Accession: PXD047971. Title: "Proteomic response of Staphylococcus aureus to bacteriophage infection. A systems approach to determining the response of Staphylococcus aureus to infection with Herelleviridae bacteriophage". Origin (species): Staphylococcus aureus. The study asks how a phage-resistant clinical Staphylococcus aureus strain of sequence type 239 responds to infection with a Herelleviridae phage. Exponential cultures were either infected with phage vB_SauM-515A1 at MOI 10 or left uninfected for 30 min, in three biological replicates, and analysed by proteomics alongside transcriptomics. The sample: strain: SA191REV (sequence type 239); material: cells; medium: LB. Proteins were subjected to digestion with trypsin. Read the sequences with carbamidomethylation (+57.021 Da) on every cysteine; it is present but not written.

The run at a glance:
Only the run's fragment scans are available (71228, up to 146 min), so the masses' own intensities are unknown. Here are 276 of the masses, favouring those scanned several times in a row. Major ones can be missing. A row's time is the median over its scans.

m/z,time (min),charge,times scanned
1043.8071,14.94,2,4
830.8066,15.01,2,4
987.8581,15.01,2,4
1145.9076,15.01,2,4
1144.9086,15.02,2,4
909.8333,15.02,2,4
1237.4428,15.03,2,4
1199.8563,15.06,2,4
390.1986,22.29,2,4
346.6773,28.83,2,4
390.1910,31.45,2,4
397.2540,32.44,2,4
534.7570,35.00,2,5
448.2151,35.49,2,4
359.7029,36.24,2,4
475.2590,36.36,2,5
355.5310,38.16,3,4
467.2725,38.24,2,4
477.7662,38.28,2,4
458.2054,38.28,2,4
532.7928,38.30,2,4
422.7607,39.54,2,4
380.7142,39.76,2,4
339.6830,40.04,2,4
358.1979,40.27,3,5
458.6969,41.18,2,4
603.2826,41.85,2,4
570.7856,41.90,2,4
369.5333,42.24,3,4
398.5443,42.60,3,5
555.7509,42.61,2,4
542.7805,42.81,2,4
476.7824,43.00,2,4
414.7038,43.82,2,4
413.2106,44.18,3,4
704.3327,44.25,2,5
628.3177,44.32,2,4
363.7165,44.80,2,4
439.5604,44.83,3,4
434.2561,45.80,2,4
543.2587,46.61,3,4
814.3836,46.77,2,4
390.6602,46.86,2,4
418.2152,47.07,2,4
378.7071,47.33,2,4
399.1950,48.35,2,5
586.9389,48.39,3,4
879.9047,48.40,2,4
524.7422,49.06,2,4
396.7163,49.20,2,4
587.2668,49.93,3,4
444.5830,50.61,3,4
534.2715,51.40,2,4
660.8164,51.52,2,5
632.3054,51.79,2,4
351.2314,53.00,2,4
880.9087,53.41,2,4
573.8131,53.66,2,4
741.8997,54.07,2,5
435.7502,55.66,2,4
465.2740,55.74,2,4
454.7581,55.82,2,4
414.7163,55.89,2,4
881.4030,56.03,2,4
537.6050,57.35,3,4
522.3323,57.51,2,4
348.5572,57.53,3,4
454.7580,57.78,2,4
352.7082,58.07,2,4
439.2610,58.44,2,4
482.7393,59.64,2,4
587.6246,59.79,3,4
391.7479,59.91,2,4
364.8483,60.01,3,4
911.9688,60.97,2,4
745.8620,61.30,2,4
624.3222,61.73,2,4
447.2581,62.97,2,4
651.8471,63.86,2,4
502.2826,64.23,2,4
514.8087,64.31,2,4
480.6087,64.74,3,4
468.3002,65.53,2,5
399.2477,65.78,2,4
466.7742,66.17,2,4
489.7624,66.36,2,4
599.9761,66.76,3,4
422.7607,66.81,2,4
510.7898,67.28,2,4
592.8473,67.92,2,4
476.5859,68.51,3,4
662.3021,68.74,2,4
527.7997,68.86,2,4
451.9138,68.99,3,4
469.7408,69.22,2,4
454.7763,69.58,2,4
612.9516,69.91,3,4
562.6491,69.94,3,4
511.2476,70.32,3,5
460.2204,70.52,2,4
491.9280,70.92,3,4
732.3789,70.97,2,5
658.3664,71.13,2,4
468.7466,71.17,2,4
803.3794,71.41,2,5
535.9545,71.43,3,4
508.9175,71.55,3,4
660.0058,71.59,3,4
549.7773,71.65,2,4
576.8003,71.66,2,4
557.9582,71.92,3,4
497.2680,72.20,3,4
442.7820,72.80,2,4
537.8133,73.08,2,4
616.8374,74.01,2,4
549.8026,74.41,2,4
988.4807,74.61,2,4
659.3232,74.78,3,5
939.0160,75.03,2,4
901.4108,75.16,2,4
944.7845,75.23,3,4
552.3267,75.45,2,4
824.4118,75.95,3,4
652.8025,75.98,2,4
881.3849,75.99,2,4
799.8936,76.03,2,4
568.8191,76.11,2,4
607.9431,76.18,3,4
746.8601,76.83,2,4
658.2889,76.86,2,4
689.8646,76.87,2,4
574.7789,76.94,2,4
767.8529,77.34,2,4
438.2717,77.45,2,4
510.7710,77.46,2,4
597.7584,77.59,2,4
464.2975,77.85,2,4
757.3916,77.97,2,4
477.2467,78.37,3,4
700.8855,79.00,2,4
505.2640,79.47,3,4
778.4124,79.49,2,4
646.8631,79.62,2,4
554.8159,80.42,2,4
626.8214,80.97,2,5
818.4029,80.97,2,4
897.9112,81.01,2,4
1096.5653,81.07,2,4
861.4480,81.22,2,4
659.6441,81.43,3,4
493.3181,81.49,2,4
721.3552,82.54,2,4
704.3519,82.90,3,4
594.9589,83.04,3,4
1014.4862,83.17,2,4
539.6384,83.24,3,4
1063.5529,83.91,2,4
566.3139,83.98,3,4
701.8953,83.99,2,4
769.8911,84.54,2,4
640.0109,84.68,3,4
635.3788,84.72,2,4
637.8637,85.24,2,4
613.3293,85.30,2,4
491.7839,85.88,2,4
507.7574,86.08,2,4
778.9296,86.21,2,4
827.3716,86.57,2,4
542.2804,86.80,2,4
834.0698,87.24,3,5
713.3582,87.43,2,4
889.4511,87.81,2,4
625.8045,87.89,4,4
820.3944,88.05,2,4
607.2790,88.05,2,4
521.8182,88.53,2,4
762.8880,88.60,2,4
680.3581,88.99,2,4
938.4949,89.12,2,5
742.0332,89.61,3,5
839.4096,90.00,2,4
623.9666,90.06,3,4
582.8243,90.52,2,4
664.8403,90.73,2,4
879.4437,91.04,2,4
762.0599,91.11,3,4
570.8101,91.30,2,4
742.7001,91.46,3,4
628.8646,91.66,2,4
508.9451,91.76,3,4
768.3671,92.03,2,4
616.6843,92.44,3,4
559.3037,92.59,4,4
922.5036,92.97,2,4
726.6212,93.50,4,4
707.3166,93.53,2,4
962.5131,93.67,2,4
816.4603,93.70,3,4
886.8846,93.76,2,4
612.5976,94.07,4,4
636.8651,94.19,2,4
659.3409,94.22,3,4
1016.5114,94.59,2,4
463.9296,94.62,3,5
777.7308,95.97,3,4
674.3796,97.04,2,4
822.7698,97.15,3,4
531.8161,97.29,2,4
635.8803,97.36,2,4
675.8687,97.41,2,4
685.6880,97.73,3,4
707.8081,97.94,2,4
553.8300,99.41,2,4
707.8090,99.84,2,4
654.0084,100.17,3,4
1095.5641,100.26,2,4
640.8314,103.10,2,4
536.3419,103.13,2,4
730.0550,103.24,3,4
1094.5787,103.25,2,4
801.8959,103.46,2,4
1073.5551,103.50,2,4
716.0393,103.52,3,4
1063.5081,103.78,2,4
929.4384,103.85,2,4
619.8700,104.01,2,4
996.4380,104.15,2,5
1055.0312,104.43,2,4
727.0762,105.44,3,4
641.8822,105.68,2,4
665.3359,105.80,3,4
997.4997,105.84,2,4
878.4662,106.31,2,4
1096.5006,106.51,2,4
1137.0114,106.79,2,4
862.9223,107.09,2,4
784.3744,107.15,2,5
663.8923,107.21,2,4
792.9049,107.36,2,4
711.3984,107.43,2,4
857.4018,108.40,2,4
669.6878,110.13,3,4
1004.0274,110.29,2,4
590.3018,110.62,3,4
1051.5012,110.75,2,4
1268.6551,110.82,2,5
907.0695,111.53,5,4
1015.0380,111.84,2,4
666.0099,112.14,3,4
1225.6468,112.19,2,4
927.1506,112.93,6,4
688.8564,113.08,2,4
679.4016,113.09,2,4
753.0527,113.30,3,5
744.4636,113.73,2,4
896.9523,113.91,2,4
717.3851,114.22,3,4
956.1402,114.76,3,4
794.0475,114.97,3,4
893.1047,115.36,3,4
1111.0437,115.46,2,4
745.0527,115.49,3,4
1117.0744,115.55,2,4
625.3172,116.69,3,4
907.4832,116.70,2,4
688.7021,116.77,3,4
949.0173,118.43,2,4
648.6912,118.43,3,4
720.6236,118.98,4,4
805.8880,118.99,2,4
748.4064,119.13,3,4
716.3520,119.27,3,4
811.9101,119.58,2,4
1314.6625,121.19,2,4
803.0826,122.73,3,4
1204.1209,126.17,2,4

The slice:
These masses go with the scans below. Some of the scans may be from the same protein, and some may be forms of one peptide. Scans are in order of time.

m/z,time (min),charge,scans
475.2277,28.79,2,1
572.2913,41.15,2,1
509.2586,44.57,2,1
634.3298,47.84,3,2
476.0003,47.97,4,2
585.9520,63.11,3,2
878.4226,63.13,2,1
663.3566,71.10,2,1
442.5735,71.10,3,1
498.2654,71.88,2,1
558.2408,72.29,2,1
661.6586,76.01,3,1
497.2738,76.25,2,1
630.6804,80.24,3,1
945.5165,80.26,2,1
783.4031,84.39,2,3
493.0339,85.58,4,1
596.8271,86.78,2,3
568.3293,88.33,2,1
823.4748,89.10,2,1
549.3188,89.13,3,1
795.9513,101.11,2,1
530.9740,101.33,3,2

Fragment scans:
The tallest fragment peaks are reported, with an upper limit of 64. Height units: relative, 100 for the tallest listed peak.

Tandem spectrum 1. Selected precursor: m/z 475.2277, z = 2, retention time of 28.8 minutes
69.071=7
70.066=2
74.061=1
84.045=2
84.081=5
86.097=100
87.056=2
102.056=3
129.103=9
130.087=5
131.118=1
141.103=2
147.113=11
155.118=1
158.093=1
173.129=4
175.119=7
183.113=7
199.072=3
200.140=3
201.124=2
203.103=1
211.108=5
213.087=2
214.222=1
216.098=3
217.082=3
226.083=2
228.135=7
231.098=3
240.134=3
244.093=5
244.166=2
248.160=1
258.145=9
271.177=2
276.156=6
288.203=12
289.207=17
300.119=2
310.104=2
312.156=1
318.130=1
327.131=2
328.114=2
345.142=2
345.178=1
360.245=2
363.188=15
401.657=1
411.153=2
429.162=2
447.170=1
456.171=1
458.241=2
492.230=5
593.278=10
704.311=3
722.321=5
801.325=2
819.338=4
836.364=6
Likeliest peptide: INETESEK, 99%
Labelled peaks:
imm T 74.061
imm E-H2O 84.045
imm K-NH3 84.081
imm L/I 86.097
imm N 87.056
imm E 102.056
y1-H2O 129.103
y1-NH3 130.087
y1 147.113
int ES-H2O 199.072
a2 200.140
int ET-CO 203.103
b2-NH3 211.108
int ET-H2O 213.087
int NE-CO 216.098
int ES 217.082
int NE-H2O 226.083
b2 228.135
int ET 231.098
int NE 244.093
y2-H2O 258.145
y2 276.156
int TES-H2O 300.119
int TES 318.130
int NET-H2O 327.131
int NET 345.142
y3-H2O 345.178
y3 363.188
int ETES 447.170
y4 492.230
y5 593.278
y6-H2O 704.311
y6 722.321
y7-NH3 819.338
y7 836.364

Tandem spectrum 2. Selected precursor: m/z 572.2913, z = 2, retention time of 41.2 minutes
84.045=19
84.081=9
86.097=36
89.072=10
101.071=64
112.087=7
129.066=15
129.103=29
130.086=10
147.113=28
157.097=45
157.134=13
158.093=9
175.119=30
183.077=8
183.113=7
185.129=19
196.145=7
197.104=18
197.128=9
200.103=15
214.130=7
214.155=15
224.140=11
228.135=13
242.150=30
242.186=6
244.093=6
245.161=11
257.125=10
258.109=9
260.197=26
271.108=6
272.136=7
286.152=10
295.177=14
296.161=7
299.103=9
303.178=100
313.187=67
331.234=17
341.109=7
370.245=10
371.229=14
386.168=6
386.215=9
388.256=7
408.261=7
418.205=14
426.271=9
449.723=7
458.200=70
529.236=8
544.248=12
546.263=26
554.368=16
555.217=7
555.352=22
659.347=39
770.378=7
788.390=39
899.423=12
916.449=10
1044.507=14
Likeliest peptide: VGAQELQDQR, 99%
Labelled peaks:
imm E-H2O 84.045
imm L/I 86.097
imm Q 101.071
imm R-NH3 112.087
a2 129.103
b2 157.097
y1-NH3 158.093
y1 175.119
b3 228.135
int GAQ 257.125
y2-NH3 286.152
y2 303.178
int GAQE 386.168
y3 418.205
y7-H2O 2+ 449.723
y4-NH3 529.236
y4 546.263
y5 659.347
y6-H2O 770.378
y6 788.390
y7-NH3 899.423
y7 916.449
y9 1044.507

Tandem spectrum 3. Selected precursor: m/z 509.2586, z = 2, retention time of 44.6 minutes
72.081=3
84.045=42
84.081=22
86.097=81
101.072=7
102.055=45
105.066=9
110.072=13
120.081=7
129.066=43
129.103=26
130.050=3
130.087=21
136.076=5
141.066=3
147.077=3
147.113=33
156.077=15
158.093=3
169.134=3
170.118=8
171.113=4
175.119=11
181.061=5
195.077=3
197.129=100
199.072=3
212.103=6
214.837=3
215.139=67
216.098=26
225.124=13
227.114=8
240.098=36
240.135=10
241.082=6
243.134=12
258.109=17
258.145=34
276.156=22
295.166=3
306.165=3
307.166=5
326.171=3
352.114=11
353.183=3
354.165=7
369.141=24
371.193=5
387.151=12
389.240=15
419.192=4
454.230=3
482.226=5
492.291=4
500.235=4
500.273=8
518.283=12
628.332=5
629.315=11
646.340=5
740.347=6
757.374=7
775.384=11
Likeliest peptide: EIEQEIEK, 99%
Labelled peaks:
imm E-H2O 84.045
imm K-NH3 84.081
imm L/I 86.097
imm Q 101.072
a1 102.055
y1-H2O 129.103
y1-NH3 130.087
y1 147.113
a2 215.139
b2-H2O 225.124
int EQ-H2O 240.098
b2 243.134
int EQ 258.109
y2-H2O 258.145
y2 276.156
int IEQ-H2O 353.183
b3-H2O 354.165
int EQE-H2O 369.141
int IEQ 371.193
int EQE 387.151
y3 389.240
b4-H2O 482.226
b4 500.235
y4-H2O 500.273
y4 518.283
y5-H2O 628.332
y5-NH3 629.315
y5 646.340
y6-H2O 757.374
y6 775.384

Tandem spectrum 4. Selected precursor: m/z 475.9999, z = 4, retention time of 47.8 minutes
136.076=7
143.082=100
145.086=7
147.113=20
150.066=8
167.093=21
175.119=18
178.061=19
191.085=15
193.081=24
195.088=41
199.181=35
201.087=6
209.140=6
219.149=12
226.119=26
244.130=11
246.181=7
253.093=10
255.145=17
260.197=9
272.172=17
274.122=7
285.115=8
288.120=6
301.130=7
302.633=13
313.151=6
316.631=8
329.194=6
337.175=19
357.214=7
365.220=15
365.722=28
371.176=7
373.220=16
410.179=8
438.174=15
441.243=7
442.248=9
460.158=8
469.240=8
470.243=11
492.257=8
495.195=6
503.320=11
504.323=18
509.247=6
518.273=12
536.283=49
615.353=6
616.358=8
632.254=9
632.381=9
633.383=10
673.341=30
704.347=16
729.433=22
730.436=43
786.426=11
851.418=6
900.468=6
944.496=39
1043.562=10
Likeliest peptide: LIGHGQDHVGTLHYTPR, 99%
Labelled peaks:
imm Y 136.076
y1 175.119
a2 199.181
y2-NH3 255.145
y2 272.172
y5 2+ 337.175
y3 373.220
int HGQD 438.174
b9-H2O 2+ 470.243
y4-H2O 518.273
y4 536.283
y5 673.341
y6 786.426
y8 944.496
y9 1043.562

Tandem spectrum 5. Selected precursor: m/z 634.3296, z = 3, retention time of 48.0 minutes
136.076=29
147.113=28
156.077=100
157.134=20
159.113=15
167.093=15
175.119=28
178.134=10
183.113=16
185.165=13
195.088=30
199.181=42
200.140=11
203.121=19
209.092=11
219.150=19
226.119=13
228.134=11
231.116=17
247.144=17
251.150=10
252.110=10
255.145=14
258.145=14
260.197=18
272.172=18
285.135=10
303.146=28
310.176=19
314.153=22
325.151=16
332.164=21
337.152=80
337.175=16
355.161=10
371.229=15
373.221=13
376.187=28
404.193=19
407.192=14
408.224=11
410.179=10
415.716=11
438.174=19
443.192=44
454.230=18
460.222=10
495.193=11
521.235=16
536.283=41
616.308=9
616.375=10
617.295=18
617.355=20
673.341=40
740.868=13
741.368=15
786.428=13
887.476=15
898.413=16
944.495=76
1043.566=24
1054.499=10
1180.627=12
The same neutral mass as scan 4, in a different charge state and at about the same time. Recurring here: that scan's y2, y3, y4, y5, y5 2+, y6, y8 and y9.
Likeliest peptide: LIGHGQDHVGTLHYTPR, 99%
Labelled peaks:
imm Y 136.076
y1 175.119
a2 199.181
int GHG 252.110
y2-NH3 255.145
int VGT 258.145
y2 272.172
y5 2+ 337.175
int VGTL 371.229
y3 373.221
int HGQD 438.174
y4 536.283
y5 673.341
y13 2+ 740.868
y13 2+ 13C 741.368
y6 786.428
y7 887.476
y8 944.495
y9 1043.566
y10 1180.627

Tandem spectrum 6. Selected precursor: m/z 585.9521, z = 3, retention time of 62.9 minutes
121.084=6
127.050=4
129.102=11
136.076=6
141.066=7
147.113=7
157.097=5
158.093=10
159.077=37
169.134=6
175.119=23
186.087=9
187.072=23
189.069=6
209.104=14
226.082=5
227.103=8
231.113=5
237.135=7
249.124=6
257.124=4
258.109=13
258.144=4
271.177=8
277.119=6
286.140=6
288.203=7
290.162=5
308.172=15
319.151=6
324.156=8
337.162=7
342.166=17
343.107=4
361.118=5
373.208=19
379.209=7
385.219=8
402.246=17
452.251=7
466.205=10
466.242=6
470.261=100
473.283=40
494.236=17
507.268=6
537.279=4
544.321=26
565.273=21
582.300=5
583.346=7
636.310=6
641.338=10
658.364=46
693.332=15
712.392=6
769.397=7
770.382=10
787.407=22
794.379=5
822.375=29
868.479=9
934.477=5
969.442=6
Likeliest peptide: DAAVHAQEFENAANLR, 99%
Labelled peaks:
y1-NH3 158.093
a2 159.077
y1 175.119
int NA 186.087
b2 187.072
int HA 209.104
int VH 237.135
int EF-CO 249.124
int NAA 257.124
b3 258.109
y2-NH3 271.177
int EF 277.119
y2 288.203
int AVH 308.172
int HAQ 337.162
int AAVH 379.209
y3-NH3 385.219
y3 402.246
int HAQE 466.205
a5 466.242
y4 473.283
b5 494.236
a6 537.279
y5 544.321
b6 565.273
y6-NH3 641.338
y6 658.364
b7 693.332
y7-H2O 769.397
y7-NH3 770.382
y7 787.407
a8 794.379
b8 822.375
y8 934.477
b9 969.442

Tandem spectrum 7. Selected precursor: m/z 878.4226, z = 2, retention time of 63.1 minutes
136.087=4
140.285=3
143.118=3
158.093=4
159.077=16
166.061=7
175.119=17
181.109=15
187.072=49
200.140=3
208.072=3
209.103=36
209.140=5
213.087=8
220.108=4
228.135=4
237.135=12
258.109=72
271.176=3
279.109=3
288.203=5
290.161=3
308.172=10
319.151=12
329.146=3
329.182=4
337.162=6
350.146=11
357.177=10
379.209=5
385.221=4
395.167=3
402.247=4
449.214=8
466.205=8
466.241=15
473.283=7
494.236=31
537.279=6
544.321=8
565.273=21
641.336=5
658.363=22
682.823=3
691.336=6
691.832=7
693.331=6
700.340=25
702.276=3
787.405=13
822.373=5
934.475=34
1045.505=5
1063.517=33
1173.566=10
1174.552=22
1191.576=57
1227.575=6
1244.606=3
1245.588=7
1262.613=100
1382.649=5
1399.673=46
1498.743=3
Same neutral mass as scan 6, at another charge and at about the same time. The peaks in common include scan 6's y1, y2, y3, y4, y5, y6, y7 and y8.
Likeliest peptide: DAAVHAQEFENAANLR, 99%
Labelled peaks:
y1-NH3 158.093
a2 159.077
y1 175.119
int HA-CO 181.109
b2 187.072
int NL-CO 200.140
int HA 209.103
int VH-CO 209.140
int NL 228.135
int VH 237.135
b3 258.109
y2-NH3 271.176
y2 288.203
int AVH 308.172
int AQE 329.146
a4 329.182
int HAQ 337.162
b4 357.177
int AAVH 379.209
y3-NH3 385.221
y3 402.247
int HAQE 466.205
a5 466.241
y4 473.283
b5 494.236
a6 537.279
y5 544.321
b6 565.273
y6-NH3 641.336
y6 658.363
y12-H2O 2+ 691.336
y12-NH3 2+ 691.832
b7 693.331
y12 2+ 700.340
y7 787.405
b8 822.373
y8 934.475
y9-H2O 1045.505
y9 1063.517
y10-H2O 1173.566
y10-NH3 1174.552
y10 1191.576
y11-H2O 1244.606
y11-NH3 1245.588
y11 1262.613
y12-NH3 1382.649
y12 1399.673
y13 1498.743

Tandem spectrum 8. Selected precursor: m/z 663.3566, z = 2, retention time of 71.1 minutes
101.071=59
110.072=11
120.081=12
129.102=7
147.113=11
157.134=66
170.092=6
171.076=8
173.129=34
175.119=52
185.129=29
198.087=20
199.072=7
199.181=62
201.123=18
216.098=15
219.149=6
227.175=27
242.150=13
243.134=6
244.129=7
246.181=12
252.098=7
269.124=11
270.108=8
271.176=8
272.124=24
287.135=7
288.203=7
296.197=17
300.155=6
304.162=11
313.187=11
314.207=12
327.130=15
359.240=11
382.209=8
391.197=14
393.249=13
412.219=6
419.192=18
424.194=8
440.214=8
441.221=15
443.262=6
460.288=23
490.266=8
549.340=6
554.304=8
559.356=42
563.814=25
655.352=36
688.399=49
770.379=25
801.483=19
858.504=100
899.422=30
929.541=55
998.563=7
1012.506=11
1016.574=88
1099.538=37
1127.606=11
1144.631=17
Likeliest peptide: LLSLEDTLHER, 99%
Labelled peaks:
imm H 110.072
y1 175.119
a2 199.181
b2 227.175
y2-NH3 287.135
b3-H2O 296.197
y2 304.162
b3 314.207
y3-NH3 424.194
y3 441.221
y4 554.304
y5 655.352
y6 770.379
y7 899.422
y8 1012.506
y9 1099.538

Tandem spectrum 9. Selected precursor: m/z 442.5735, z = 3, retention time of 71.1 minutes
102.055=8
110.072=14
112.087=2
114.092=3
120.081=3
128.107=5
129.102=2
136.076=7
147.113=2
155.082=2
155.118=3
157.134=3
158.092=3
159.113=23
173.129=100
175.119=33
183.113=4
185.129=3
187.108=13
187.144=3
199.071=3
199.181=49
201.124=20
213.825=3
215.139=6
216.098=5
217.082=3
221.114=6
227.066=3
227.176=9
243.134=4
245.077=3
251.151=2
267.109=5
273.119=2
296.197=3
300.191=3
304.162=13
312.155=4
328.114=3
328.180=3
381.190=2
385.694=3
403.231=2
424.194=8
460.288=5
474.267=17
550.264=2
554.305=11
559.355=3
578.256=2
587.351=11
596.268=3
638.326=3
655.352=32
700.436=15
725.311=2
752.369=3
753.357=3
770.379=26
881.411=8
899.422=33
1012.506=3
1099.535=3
The same neutral mass as scan 8, in a different charge state and at about the same time. The peaks in common include that scan's y1, y2, y4, y5, y6, y7, y8 and y9.
Likeliest peptide: LLSLEDTLHER, 99%
Labelled peaks:
imm E 102.055
imm H 110.072
imm R-NH3 112.087
y1-NH3 158.092
int LS-CO 173.129
y1 175.119
int LS-H2O 183.113
int TL-CO 187.144
int DT-H2O 199.071
a2 199.181
int LS 201.124
int TL 215.139
int DT 217.082
y3 2+ 221.114
int ED-H2O 227.066
b2 227.176
int LE 243.134
int ED 245.077
int LH 251.151
int HE 267.109
b3-H2O 296.197
y2 304.162
y5 2+ 328.180
y6 2+ 385.694
y3-NH3 424.194
y4 554.305
y5-NH3 638.326
y5 655.352
y6-H2O 752.369
y6-NH3 753.357
y6 770.379
y7-H2O 881.411
y7 899.422
y8 1012.506
y9 1099.535

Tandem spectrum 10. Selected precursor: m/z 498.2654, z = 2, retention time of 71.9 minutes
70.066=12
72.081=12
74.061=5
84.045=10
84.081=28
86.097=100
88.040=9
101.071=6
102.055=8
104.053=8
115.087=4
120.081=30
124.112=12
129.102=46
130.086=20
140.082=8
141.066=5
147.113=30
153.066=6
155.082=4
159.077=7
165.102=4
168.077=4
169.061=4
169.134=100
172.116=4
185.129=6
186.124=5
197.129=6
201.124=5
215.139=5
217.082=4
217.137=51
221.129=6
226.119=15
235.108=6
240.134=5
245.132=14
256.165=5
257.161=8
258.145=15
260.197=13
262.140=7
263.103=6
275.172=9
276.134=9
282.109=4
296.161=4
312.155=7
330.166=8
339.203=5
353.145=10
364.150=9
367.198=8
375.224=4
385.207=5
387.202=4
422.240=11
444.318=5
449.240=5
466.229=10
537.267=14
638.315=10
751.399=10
Likeliest peptide: LMLTDFQK, 99%
Labelled peaks:
imm T 74.061
imm Q-NH3 84.045
imm K-NH3 84.081
imm L/I 86.097
imm D 88.040
imm Q 101.071
imm M 104.053
imm F 120.081
y1-H2O 129.102
y1-NH3 130.086
y1 147.113
int LT-H2O 197.129
int LT 215.139
int TD 217.082
a2 217.137
int DF-CO 235.108
b2 245.132
y2-H2O 257.161
y2-NH3 258.145
int DF 263.103
y2 275.172
int FQ 276.134
int LTD-H2O 312.155
int LTD 330.166
int TDF 364.150
y6-H2O 2+ 367.198
y3 422.240
y4 537.267
y5 638.315
y6 751.399

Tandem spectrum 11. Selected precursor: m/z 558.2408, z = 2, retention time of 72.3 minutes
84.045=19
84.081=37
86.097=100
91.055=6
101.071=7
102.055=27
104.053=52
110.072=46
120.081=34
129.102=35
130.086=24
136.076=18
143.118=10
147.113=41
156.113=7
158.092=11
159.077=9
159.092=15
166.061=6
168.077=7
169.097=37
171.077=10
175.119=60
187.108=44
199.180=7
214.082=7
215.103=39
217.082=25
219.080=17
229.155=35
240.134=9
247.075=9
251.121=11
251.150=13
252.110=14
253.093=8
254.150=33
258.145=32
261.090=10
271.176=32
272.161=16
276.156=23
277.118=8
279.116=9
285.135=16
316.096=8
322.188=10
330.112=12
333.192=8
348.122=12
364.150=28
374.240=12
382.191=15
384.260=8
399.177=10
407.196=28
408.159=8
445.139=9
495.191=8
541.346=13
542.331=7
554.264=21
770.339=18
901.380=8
Likeliest peptide: VDMSEFMEK, 99%
Labelled peaks:
imm E-H2O 84.045
imm K-NH3 84.081
imm E 102.055
imm M 104.053
imm F 120.081
y1-H2O 129.102
y1-NH3 130.086
y1 147.113
a2 187.108
b2 215.103
y2-H2O 258.145
y2 276.156
int MSE-H2O 330.112
int MSE 348.122
int SEF 364.150
y3 407.196
int EFM 408.159
int MSEF 495.191
y4 554.264
y6 770.339
y7 901.380

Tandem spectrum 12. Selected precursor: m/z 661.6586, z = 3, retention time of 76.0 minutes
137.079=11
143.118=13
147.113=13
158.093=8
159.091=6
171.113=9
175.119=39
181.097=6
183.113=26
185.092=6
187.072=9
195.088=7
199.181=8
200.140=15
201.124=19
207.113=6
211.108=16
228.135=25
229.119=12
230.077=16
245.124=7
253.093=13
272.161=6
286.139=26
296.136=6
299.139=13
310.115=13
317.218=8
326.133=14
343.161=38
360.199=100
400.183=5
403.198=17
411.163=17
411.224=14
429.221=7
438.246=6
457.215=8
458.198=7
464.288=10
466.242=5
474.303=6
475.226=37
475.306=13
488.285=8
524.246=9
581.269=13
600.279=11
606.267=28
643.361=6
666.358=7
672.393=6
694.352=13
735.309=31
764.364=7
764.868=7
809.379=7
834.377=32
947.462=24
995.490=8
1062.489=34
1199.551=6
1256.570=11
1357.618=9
Likeliest peptide: LNDLGLTGHDIVEMDGQR, 99%
Labelled peaks:
int LG-CO 143.118
y1-NH3 158.093
int LG 171.113
y1 175.119
int GH 195.088
a2 200.140
int DL-CO 201.124
b2-NH3 211.108
b2 228.135
int DL 229.119
int ND 230.077
int HD 253.093
int GLT 272.161
int DLG 286.139
int TGH 296.136
int GHD 310.115
b3-NH3 326.133
b3 343.161
y3 360.199
int NDLG 400.183
int TGHD 411.163
y4-H2O 457.215
y4-NH3 458.198
y4 475.226
y10 2+ 600.279
y5 606.267
y6 735.309
y14 2+ 764.364
y14 2+ 13C 764.868
y7 834.377
y8 947.462
y9 1062.489
y10 1199.551
y11 1256.570
y12 1357.618

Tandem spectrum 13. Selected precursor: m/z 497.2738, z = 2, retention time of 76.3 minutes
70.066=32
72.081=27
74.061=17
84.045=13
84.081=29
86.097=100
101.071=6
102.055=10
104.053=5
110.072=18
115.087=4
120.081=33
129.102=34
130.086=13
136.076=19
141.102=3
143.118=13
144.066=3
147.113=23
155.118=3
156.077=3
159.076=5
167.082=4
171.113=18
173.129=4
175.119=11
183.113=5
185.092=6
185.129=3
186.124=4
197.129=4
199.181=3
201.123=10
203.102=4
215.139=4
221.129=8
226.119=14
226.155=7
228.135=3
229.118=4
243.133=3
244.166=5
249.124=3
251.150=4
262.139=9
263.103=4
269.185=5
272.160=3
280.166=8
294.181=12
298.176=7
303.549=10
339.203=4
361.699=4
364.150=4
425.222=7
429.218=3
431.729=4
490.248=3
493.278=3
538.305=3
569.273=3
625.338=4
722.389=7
Likeliest peptide: LGTPSLMFK, 99%
Labelled peaks:
imm P 70.066
imm T 74.061
imm K-NH3 84.081
imm L/I 86.097
imm M 104.053
imm F 120.081
y1-H2O 129.102
y1-NH3 130.086
a2 143.118
y1 147.113
int GT 159.076
int PS-H2O 167.082
b2 171.113
int SL-CO 173.129
int SL-H2O 183.113
int PS 185.092
int SL 201.123
a3 244.166
b3 272.160
int PSL-H2O 280.166
y2 294.181
int PSL 298.176
y6 2+ 361.699
y3 425.222
int PSLM 429.218
y8-H2O 2+ 431.729
y4 538.305
y5 625.338
y6 722.389

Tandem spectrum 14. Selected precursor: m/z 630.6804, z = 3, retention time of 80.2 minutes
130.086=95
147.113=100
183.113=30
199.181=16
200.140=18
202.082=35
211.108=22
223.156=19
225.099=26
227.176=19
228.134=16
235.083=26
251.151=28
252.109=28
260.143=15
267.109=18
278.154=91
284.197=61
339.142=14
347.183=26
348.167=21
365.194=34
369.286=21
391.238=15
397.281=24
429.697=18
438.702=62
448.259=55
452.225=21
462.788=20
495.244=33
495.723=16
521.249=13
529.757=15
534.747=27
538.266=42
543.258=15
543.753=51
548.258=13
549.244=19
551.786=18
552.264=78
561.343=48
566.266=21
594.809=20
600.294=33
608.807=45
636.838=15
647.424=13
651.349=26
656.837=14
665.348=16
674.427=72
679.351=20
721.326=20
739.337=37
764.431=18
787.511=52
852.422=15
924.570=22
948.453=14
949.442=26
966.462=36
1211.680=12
Likeliest peptide: LNHSNIGTEHLLLGLMK, 99%
Labelled peaks:
y1-NH3 130.086
y1 147.113
int LL-CO 199.181
a2 200.140
int SN 202.082
b2-NH3 211.108
int HL-CO 223.156
int HS 225.099
int LL 227.176
b2 228.134
int HL 251.151
int NH 252.109
y2-H2O 260.143
int EH 267.109
y2 278.154
int LLG 284.197
int NHS 339.142
b3-H2O 347.183
b3-NH3 348.167
b3 365.194
y3 391.238
int LLLG 397.281
y4 448.259
b4 452.225
y8 2+ 462.788
b10-H2O 2+ 543.258
b10-NH3 2+ 543.753
b5-H2O 548.258
b5-NH3 549.244
b10 2+ 552.264
y5 561.343
b5 566.266
b11-NH3 2+ 600.294
b11 2+ 608.807
b12-NH3 2+ 656.837
b12 2+ 665.348
y6 674.427
b6 679.351
y7 787.511
y8 924.570
b9-H2O 948.453
b9-NH3 949.442
b9 966.462
y11 1211.680

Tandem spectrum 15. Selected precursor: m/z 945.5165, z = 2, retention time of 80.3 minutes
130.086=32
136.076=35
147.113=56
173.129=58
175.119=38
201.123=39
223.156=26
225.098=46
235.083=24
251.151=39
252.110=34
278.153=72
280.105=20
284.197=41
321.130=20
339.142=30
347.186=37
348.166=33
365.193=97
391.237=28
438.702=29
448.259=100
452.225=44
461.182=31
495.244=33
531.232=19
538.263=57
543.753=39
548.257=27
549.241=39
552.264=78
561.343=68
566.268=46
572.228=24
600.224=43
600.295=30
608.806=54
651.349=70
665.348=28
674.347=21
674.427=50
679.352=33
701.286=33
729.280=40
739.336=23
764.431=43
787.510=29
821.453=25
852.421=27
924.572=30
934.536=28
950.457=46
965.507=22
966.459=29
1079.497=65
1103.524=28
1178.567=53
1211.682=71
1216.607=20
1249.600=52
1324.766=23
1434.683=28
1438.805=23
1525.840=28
The same neutral mass as scan 14, at another charge and at about the same time. The peaks in common include that scan's y2, y3, y4, y5, y6, y7, y8 and y11.
Likeliest peptide: LNHSNIGTEHLLLGLMK, 99%
Labelled peaks:
y1-NH3 130.086
y1 147.113
int HL-CO 223.156
int HS 225.098
int HL 251.151
int NH 252.110
y2 278.153
int LLG 284.197
int NHS-H2O 321.130
int NHS 339.142
b3-H2O 347.186
b3-NH3 348.166
b3 365.193
y3 391.237
y4 448.259
b4 452.225
b10-NH3 2+ 543.753
b5-H2O 548.257
b5-NH3 549.241
b10 2+ 552.264
y5 561.343
b5 566.268
b11-NH3 2+ 600.295
b11 2+ 608.806
b12 2+ 665.348
y6 674.427
b6 679.352
y7 787.510
y8 924.572
b9 966.459
b10 1103.524
y11 1211.682
b11 1216.607
y12 1324.766
y13 1438.805
y14 1525.840

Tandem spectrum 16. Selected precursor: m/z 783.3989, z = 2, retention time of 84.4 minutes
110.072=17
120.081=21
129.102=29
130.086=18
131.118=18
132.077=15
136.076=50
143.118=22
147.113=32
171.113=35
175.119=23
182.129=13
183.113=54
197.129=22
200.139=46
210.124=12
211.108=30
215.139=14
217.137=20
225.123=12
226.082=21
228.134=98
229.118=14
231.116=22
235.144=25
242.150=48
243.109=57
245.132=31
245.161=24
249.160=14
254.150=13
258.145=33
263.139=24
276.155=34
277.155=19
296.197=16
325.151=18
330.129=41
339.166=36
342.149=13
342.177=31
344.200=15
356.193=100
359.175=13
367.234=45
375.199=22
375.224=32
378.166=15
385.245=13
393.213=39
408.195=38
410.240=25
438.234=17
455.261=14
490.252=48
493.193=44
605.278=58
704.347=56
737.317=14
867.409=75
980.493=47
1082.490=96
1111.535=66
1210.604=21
Likeliest peptide: LNQVMLYVDDVEK, 99%
Labelled peaks:
y1-H2O 129.102
y1-NH3 130.086
imm Y 136.076
y1 147.113
a2 200.139
b2-H2O 210.124
b2-NH3 211.108
int ML-CO 217.137
b2 228.134
int VE 229.118
int VM 231.116
int YV-CO 235.144
int NQ 243.109
int ML 245.132
int LY-CO 249.160
y2-H2O 258.145
int YV 263.139
y2 276.155
int LY 277.155
int VDD 330.129
b3-NH3 339.166
int NQV 342.177
int VML 344.200
b3 356.193
int QVM 359.175
y3 375.224
int YVD 378.166
int MLY 408.195
b4-NH3 438.234
b4 455.261
y4 490.252
int YVDD 493.193
y5 605.278
y6 704.347
y7 867.409
y8 980.493
y9 1111.535
y10 1210.604

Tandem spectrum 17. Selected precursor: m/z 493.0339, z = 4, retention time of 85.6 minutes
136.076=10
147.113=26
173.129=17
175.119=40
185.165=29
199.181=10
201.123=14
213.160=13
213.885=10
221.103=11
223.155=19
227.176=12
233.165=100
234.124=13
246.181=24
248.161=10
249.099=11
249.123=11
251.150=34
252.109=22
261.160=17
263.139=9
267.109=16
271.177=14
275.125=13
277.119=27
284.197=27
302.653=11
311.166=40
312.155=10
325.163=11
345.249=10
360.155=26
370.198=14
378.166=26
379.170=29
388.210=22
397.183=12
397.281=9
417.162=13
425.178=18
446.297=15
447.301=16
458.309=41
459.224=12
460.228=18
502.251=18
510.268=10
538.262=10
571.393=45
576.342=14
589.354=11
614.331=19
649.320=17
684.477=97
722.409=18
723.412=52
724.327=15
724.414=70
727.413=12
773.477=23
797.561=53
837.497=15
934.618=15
Likeliest peptide: LHHNFVGTEHILLGLIR, 99%
Labelled peaks:
y1 175.119
a2 223.155
b2 251.150
y2-NH3 271.177
int LLG 284.197
b5 2+ 325.163
b3-H2O 370.198
b3 388.210
int ILLG 397.281
int GTEH 425.178
y4 458.309
b4 502.251
y5 571.393
b5 649.320
y6 684.477
y7 797.561
y8 934.618

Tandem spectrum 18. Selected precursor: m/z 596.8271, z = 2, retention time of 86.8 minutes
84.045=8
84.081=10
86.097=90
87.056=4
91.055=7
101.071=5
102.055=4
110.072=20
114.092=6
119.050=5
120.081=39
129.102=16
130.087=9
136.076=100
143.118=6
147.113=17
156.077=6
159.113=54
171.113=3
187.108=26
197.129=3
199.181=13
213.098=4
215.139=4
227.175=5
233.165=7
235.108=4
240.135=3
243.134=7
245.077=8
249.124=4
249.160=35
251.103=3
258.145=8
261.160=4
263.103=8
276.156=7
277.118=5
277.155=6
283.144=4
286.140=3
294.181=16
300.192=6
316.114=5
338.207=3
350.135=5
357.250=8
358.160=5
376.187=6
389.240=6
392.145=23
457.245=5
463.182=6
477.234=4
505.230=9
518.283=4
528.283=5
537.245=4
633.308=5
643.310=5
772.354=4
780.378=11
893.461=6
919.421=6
Likeliest peptide: SVILFDEIEK, 99%
Labelled peaks:
imm E-H2O 84.045
imm K-NH3 84.081
imm L/I 86.097
imm E 102.055
imm F 120.081
y1-H2O 129.102
y1-NH3 130.087
y1 147.113
a2 159.113
b2 187.108
y2-H2O 258.145
y2 276.156
b3 300.192
int DEI 358.160
int LFD 376.187
y3 389.240
int FDE 392.145
int LFDE 505.230
y4 518.283
y5 633.308
y6 780.378
y7 893.461

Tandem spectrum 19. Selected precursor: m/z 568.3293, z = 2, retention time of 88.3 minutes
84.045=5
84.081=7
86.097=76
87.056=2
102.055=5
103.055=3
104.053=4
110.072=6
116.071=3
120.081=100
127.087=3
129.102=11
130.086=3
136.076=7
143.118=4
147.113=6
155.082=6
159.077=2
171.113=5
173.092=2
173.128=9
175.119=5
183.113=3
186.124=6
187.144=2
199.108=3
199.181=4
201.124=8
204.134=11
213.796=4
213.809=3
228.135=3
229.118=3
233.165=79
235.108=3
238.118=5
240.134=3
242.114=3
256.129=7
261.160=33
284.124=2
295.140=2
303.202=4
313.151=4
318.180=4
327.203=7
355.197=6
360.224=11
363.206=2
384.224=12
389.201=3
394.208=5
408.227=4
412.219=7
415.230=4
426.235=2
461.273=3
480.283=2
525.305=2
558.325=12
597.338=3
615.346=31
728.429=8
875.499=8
Likeliest peptide: FIFLGPTGVGK, 75%; else FLFLGPTGVGK, 25%
The sequence fits with Ile and with Leu.
Labelled peaks for the leading candidate:
imm K-NH3 84.081
imm L/I 86.097
imm F 120.081
int GP-CO 127.087
y1-H2O 129.102
y1-NH3 130.086
int LG-CO 143.118
y1 147.113
int GP 155.082
int TG 159.077
int LG 171.113
y2-H2O 186.124
int PT 199.108
y2 204.134
a2 233.165
int GPT-H2O 238.118
int GPT 256.129
b2 261.160
y3 303.202
int GPTG 313.151
int FLG 318.180
int PTGV 355.197
y4 360.224
b3 408.227
int PTGVG 412.219
y5 461.273
y6 558.325
y7-H2O 597.338
y7 615.346
y8 728.429
y9 875.499

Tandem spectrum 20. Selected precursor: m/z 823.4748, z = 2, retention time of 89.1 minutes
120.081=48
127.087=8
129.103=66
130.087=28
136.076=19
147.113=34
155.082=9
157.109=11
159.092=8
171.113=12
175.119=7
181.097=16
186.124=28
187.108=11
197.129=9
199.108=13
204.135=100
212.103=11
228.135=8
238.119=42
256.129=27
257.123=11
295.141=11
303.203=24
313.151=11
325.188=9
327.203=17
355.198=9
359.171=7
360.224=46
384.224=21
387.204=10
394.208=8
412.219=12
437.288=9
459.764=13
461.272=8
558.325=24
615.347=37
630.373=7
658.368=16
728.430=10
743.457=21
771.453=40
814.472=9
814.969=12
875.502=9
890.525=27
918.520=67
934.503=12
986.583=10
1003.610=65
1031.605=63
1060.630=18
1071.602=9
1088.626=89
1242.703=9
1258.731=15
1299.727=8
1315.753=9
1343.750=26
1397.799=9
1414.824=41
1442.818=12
Likeliest peptide: RPIGSFIFLGPTGVGK, 50%; else RPIGSFLFLGPTGVGK, 50%
The sequence fits with Ile and with Leu.
Labelled peaks for the leading candidate:
imm F 120.081
int GP-CO 127.087
y1-H2O 129.103
y1-NH3 130.087
y1 147.113
int GP 155.082
int IG 171.113
int PT-H2O 181.097
y2-H2O 186.124
y2-NH3 187.108
int PT 199.108
y2 204.135
int GPT-H2O 238.119
int GPT 256.129
y3 303.203
int GPTG 313.151
int PIGS 355.198
y4 360.224
int PTGVG 412.219
b8 2+ 459.764
y5 461.272
y6 558.325
y7 615.347
a6 630.373
b6 658.368
y8 728.430
a7 743.457
b7 771.453
p-H2O 2+ 814.472
p-NH3 2+ 814.969
y9 875.502
a8 890.525
b8 918.520
a9 1003.610
b9 1031.605
a10 1060.630
b10-NH3 1071.602
b10 1088.626
a13 1315.753
b13 1343.750
a14 1414.824
b14 1442.818

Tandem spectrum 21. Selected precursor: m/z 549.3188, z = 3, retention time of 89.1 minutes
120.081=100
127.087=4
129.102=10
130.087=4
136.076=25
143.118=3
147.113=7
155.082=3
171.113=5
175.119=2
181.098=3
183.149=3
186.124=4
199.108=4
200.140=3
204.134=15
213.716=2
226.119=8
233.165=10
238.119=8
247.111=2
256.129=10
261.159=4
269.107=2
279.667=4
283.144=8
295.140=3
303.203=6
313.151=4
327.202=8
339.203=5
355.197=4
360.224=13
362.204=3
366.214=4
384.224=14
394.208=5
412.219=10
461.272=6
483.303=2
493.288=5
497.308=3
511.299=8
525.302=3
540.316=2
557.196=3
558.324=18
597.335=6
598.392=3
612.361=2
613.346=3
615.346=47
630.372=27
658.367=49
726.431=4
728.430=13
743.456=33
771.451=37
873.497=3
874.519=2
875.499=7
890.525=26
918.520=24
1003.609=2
Likeliest peptide: RPIGSFIFLGPTGVGK, 50%; else RPIGSFLFLGPTGVGK, 50%
The sequence fits with Ile and with Leu.
Labelled peaks for the leading candidate:
imm F 120.081
int GP-CO 127.087
y1-H2O 129.102
y1-NH3 130.087
int IG-CO 143.118
y1 147.113
int GP 155.082
int IG 171.113
b3-H2O 2+ 175.119
int PT-H2O 181.098
y2-H2O 186.124
int PT 199.108
y2 204.134
int FI-CO 233.165
int GPT-H2O 238.119
int GPT 256.129
int FI 261.159
y6 2+ 279.667
y3 303.203
int GPTG 313.151
int PIGS 355.197
y4 360.224
int PTGVG 412.219
y5 461.272
a5 483.303
b5-H2O 493.288
b5 511.299
y6-H2O 540.316
y6 558.324
y7-H2O 597.335
y7 615.346
a6 630.372
b6 658.367
y8 728.430
a7 743.456
b7 771.451
y9 875.499
a8 890.525
b8 918.520

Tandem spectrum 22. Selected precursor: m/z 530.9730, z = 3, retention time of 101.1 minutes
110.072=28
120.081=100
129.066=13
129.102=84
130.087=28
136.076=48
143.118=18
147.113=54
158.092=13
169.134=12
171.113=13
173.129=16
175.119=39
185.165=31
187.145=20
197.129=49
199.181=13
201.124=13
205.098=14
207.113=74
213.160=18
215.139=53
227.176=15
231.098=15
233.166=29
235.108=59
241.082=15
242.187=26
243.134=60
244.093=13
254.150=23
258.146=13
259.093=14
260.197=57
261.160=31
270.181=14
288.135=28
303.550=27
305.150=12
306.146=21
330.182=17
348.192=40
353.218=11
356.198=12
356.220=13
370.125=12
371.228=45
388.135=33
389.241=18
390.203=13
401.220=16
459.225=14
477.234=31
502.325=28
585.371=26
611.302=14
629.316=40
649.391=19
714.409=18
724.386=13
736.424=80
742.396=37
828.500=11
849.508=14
Likeliest peptide: LKEEEIISFLELK, 99%
Labelled peaks:
imm F 120.081
y1-H2O 129.102
y1-NH3 130.087
y1 147.113
b2 242.187
y2 260.197
int ISF-H2O 330.182
int ISF 348.192
b3-H2O 353.218
int EII 356.220
int EEE-H2O 370.125
b3 371.228
int EEE 388.135
y3 389.241
int FLE 390.203
int SFLE 477.234
y4 502.325
b5-H2O 611.302
b5 629.316
y5 649.391
a6 714.409
b6-H2O 724.386
y6 736.424
b6 742.396
y7 849.508

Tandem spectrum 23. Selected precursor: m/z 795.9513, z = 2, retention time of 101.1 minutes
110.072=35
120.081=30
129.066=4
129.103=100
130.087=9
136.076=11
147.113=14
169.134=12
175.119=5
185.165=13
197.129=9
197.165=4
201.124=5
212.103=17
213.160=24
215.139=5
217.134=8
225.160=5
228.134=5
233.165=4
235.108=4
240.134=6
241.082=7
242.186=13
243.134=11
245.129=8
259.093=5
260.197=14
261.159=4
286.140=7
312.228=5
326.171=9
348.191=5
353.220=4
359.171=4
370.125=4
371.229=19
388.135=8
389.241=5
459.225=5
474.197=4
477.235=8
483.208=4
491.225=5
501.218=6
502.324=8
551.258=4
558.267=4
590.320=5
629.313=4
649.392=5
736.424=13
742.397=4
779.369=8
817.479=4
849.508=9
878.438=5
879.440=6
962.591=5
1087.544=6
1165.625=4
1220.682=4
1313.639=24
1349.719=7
Same neutral mass as scan 22, in a different charge state and at about the same time. Recurring here: that scan's b6, y1, y2, y3, y4, y5, y6 and y7.
Likeliest peptide: LKEEEIISFLELK, 99%
Labelled peaks:
imm F 120.081
y1-H2O 129.103
y1-NH3 130.087
y1 147.113
b2-NH3 225.160
b2 242.186
y2 260.197
int ISF 348.191
b3-H2O 353.220
int EEE-H2O 370.125
b3 371.229
int EEE 388.135
y3 389.241
int SFLE 477.235
int EEEI 501.218
y4 502.324
b5 629.313
y5 649.392
y6 736.424
b6 742.397
y7 849.508
y8 962.591
y10 1220.682
y11 1349.719

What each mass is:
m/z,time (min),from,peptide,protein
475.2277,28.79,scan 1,INETESEK,clpC
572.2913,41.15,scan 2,VGAQELQDQR,clpC
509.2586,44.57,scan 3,EIEQEIEK,clpC
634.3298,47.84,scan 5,LIGHGQDHVGTLHYTPR,clpC
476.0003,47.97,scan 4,LIGHGQDHVGTLHYTPR,clpC
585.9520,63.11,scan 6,DAAVHAQEFENAANLR,clpC
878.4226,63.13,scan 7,DAAVHAQEFENAANLR,clpC
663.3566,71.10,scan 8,LLSLEDTLHER,clpC
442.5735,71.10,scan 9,LLSLEDTLHER,clpC
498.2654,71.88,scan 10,LMLTDFQK,Uncharacterized protein (A0AAP6TBY1)
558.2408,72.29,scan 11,VDMSEFMEK,clpC
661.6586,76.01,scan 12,LNDLGLTGHDIVEMDGQR,VOC family protein (A0AAP6W6A0)
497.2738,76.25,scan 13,LGTPSLMFK,VOC family protein (A0AAP6W6A0)
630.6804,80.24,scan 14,LNHSNIGTEHLLLGLMK,clpC
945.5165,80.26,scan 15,LNHSNIGTEHLLLGLMK,clpC
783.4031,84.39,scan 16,LNQVMLYVDDVEK,VOC family protein (A0AAP6W6A0)
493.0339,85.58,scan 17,LHHNFVGTEHILLGLIR,clpC
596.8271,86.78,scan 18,SVILFDEIEK,clpC (or a close relative)
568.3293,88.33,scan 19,FIFLGPTGVGK (I or L uncertain),clpC (or a close relative)
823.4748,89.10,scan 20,RPIGSFIFLGPTGVGK (I or L uncertain),clpC (or a close relative)
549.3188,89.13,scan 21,RPIGSFIFLGPTGVGK (I or L uncertain),clpC (or a close relative)
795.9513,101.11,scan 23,LKEEEIISFLELK,Uncharacterized protein (A0AAP6TBY1)
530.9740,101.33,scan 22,LKEEEIISFLELK,Uncharacterized protein (A0AAP6TBY1)

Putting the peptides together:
- Scans 1, 2, 3, 4, 5, 6, 7, 8, 9, 11, 14, 15, 17, 18, 19, 20 and 21: 12 peptides of ATP-dependent Clp protease ATP-binding subunit ClpC (clpC, Q99W78). These scans cover residues 24-40, 67-83, 98-114, 415-422, 428-443, 491-509, 536-551, 572-580, 612-621 and 660-669 of its 818 residues. 3 of the peptides could also come from a close relative.
- Scans 10, 22 and 23: 2 peptides of Uncharacterized protein (G0Z31_09840, A0AAP6TBY1). These scans cover residues 5-17 and 101-108 of its 130 residues.
- Scans 12, 13 and 16: 3 peptides of VOC family protein (G0Z31_05545, A0AAP6W6A0). These scans cover residues 4-16, 71-79 and 90-107 of its 123 residues.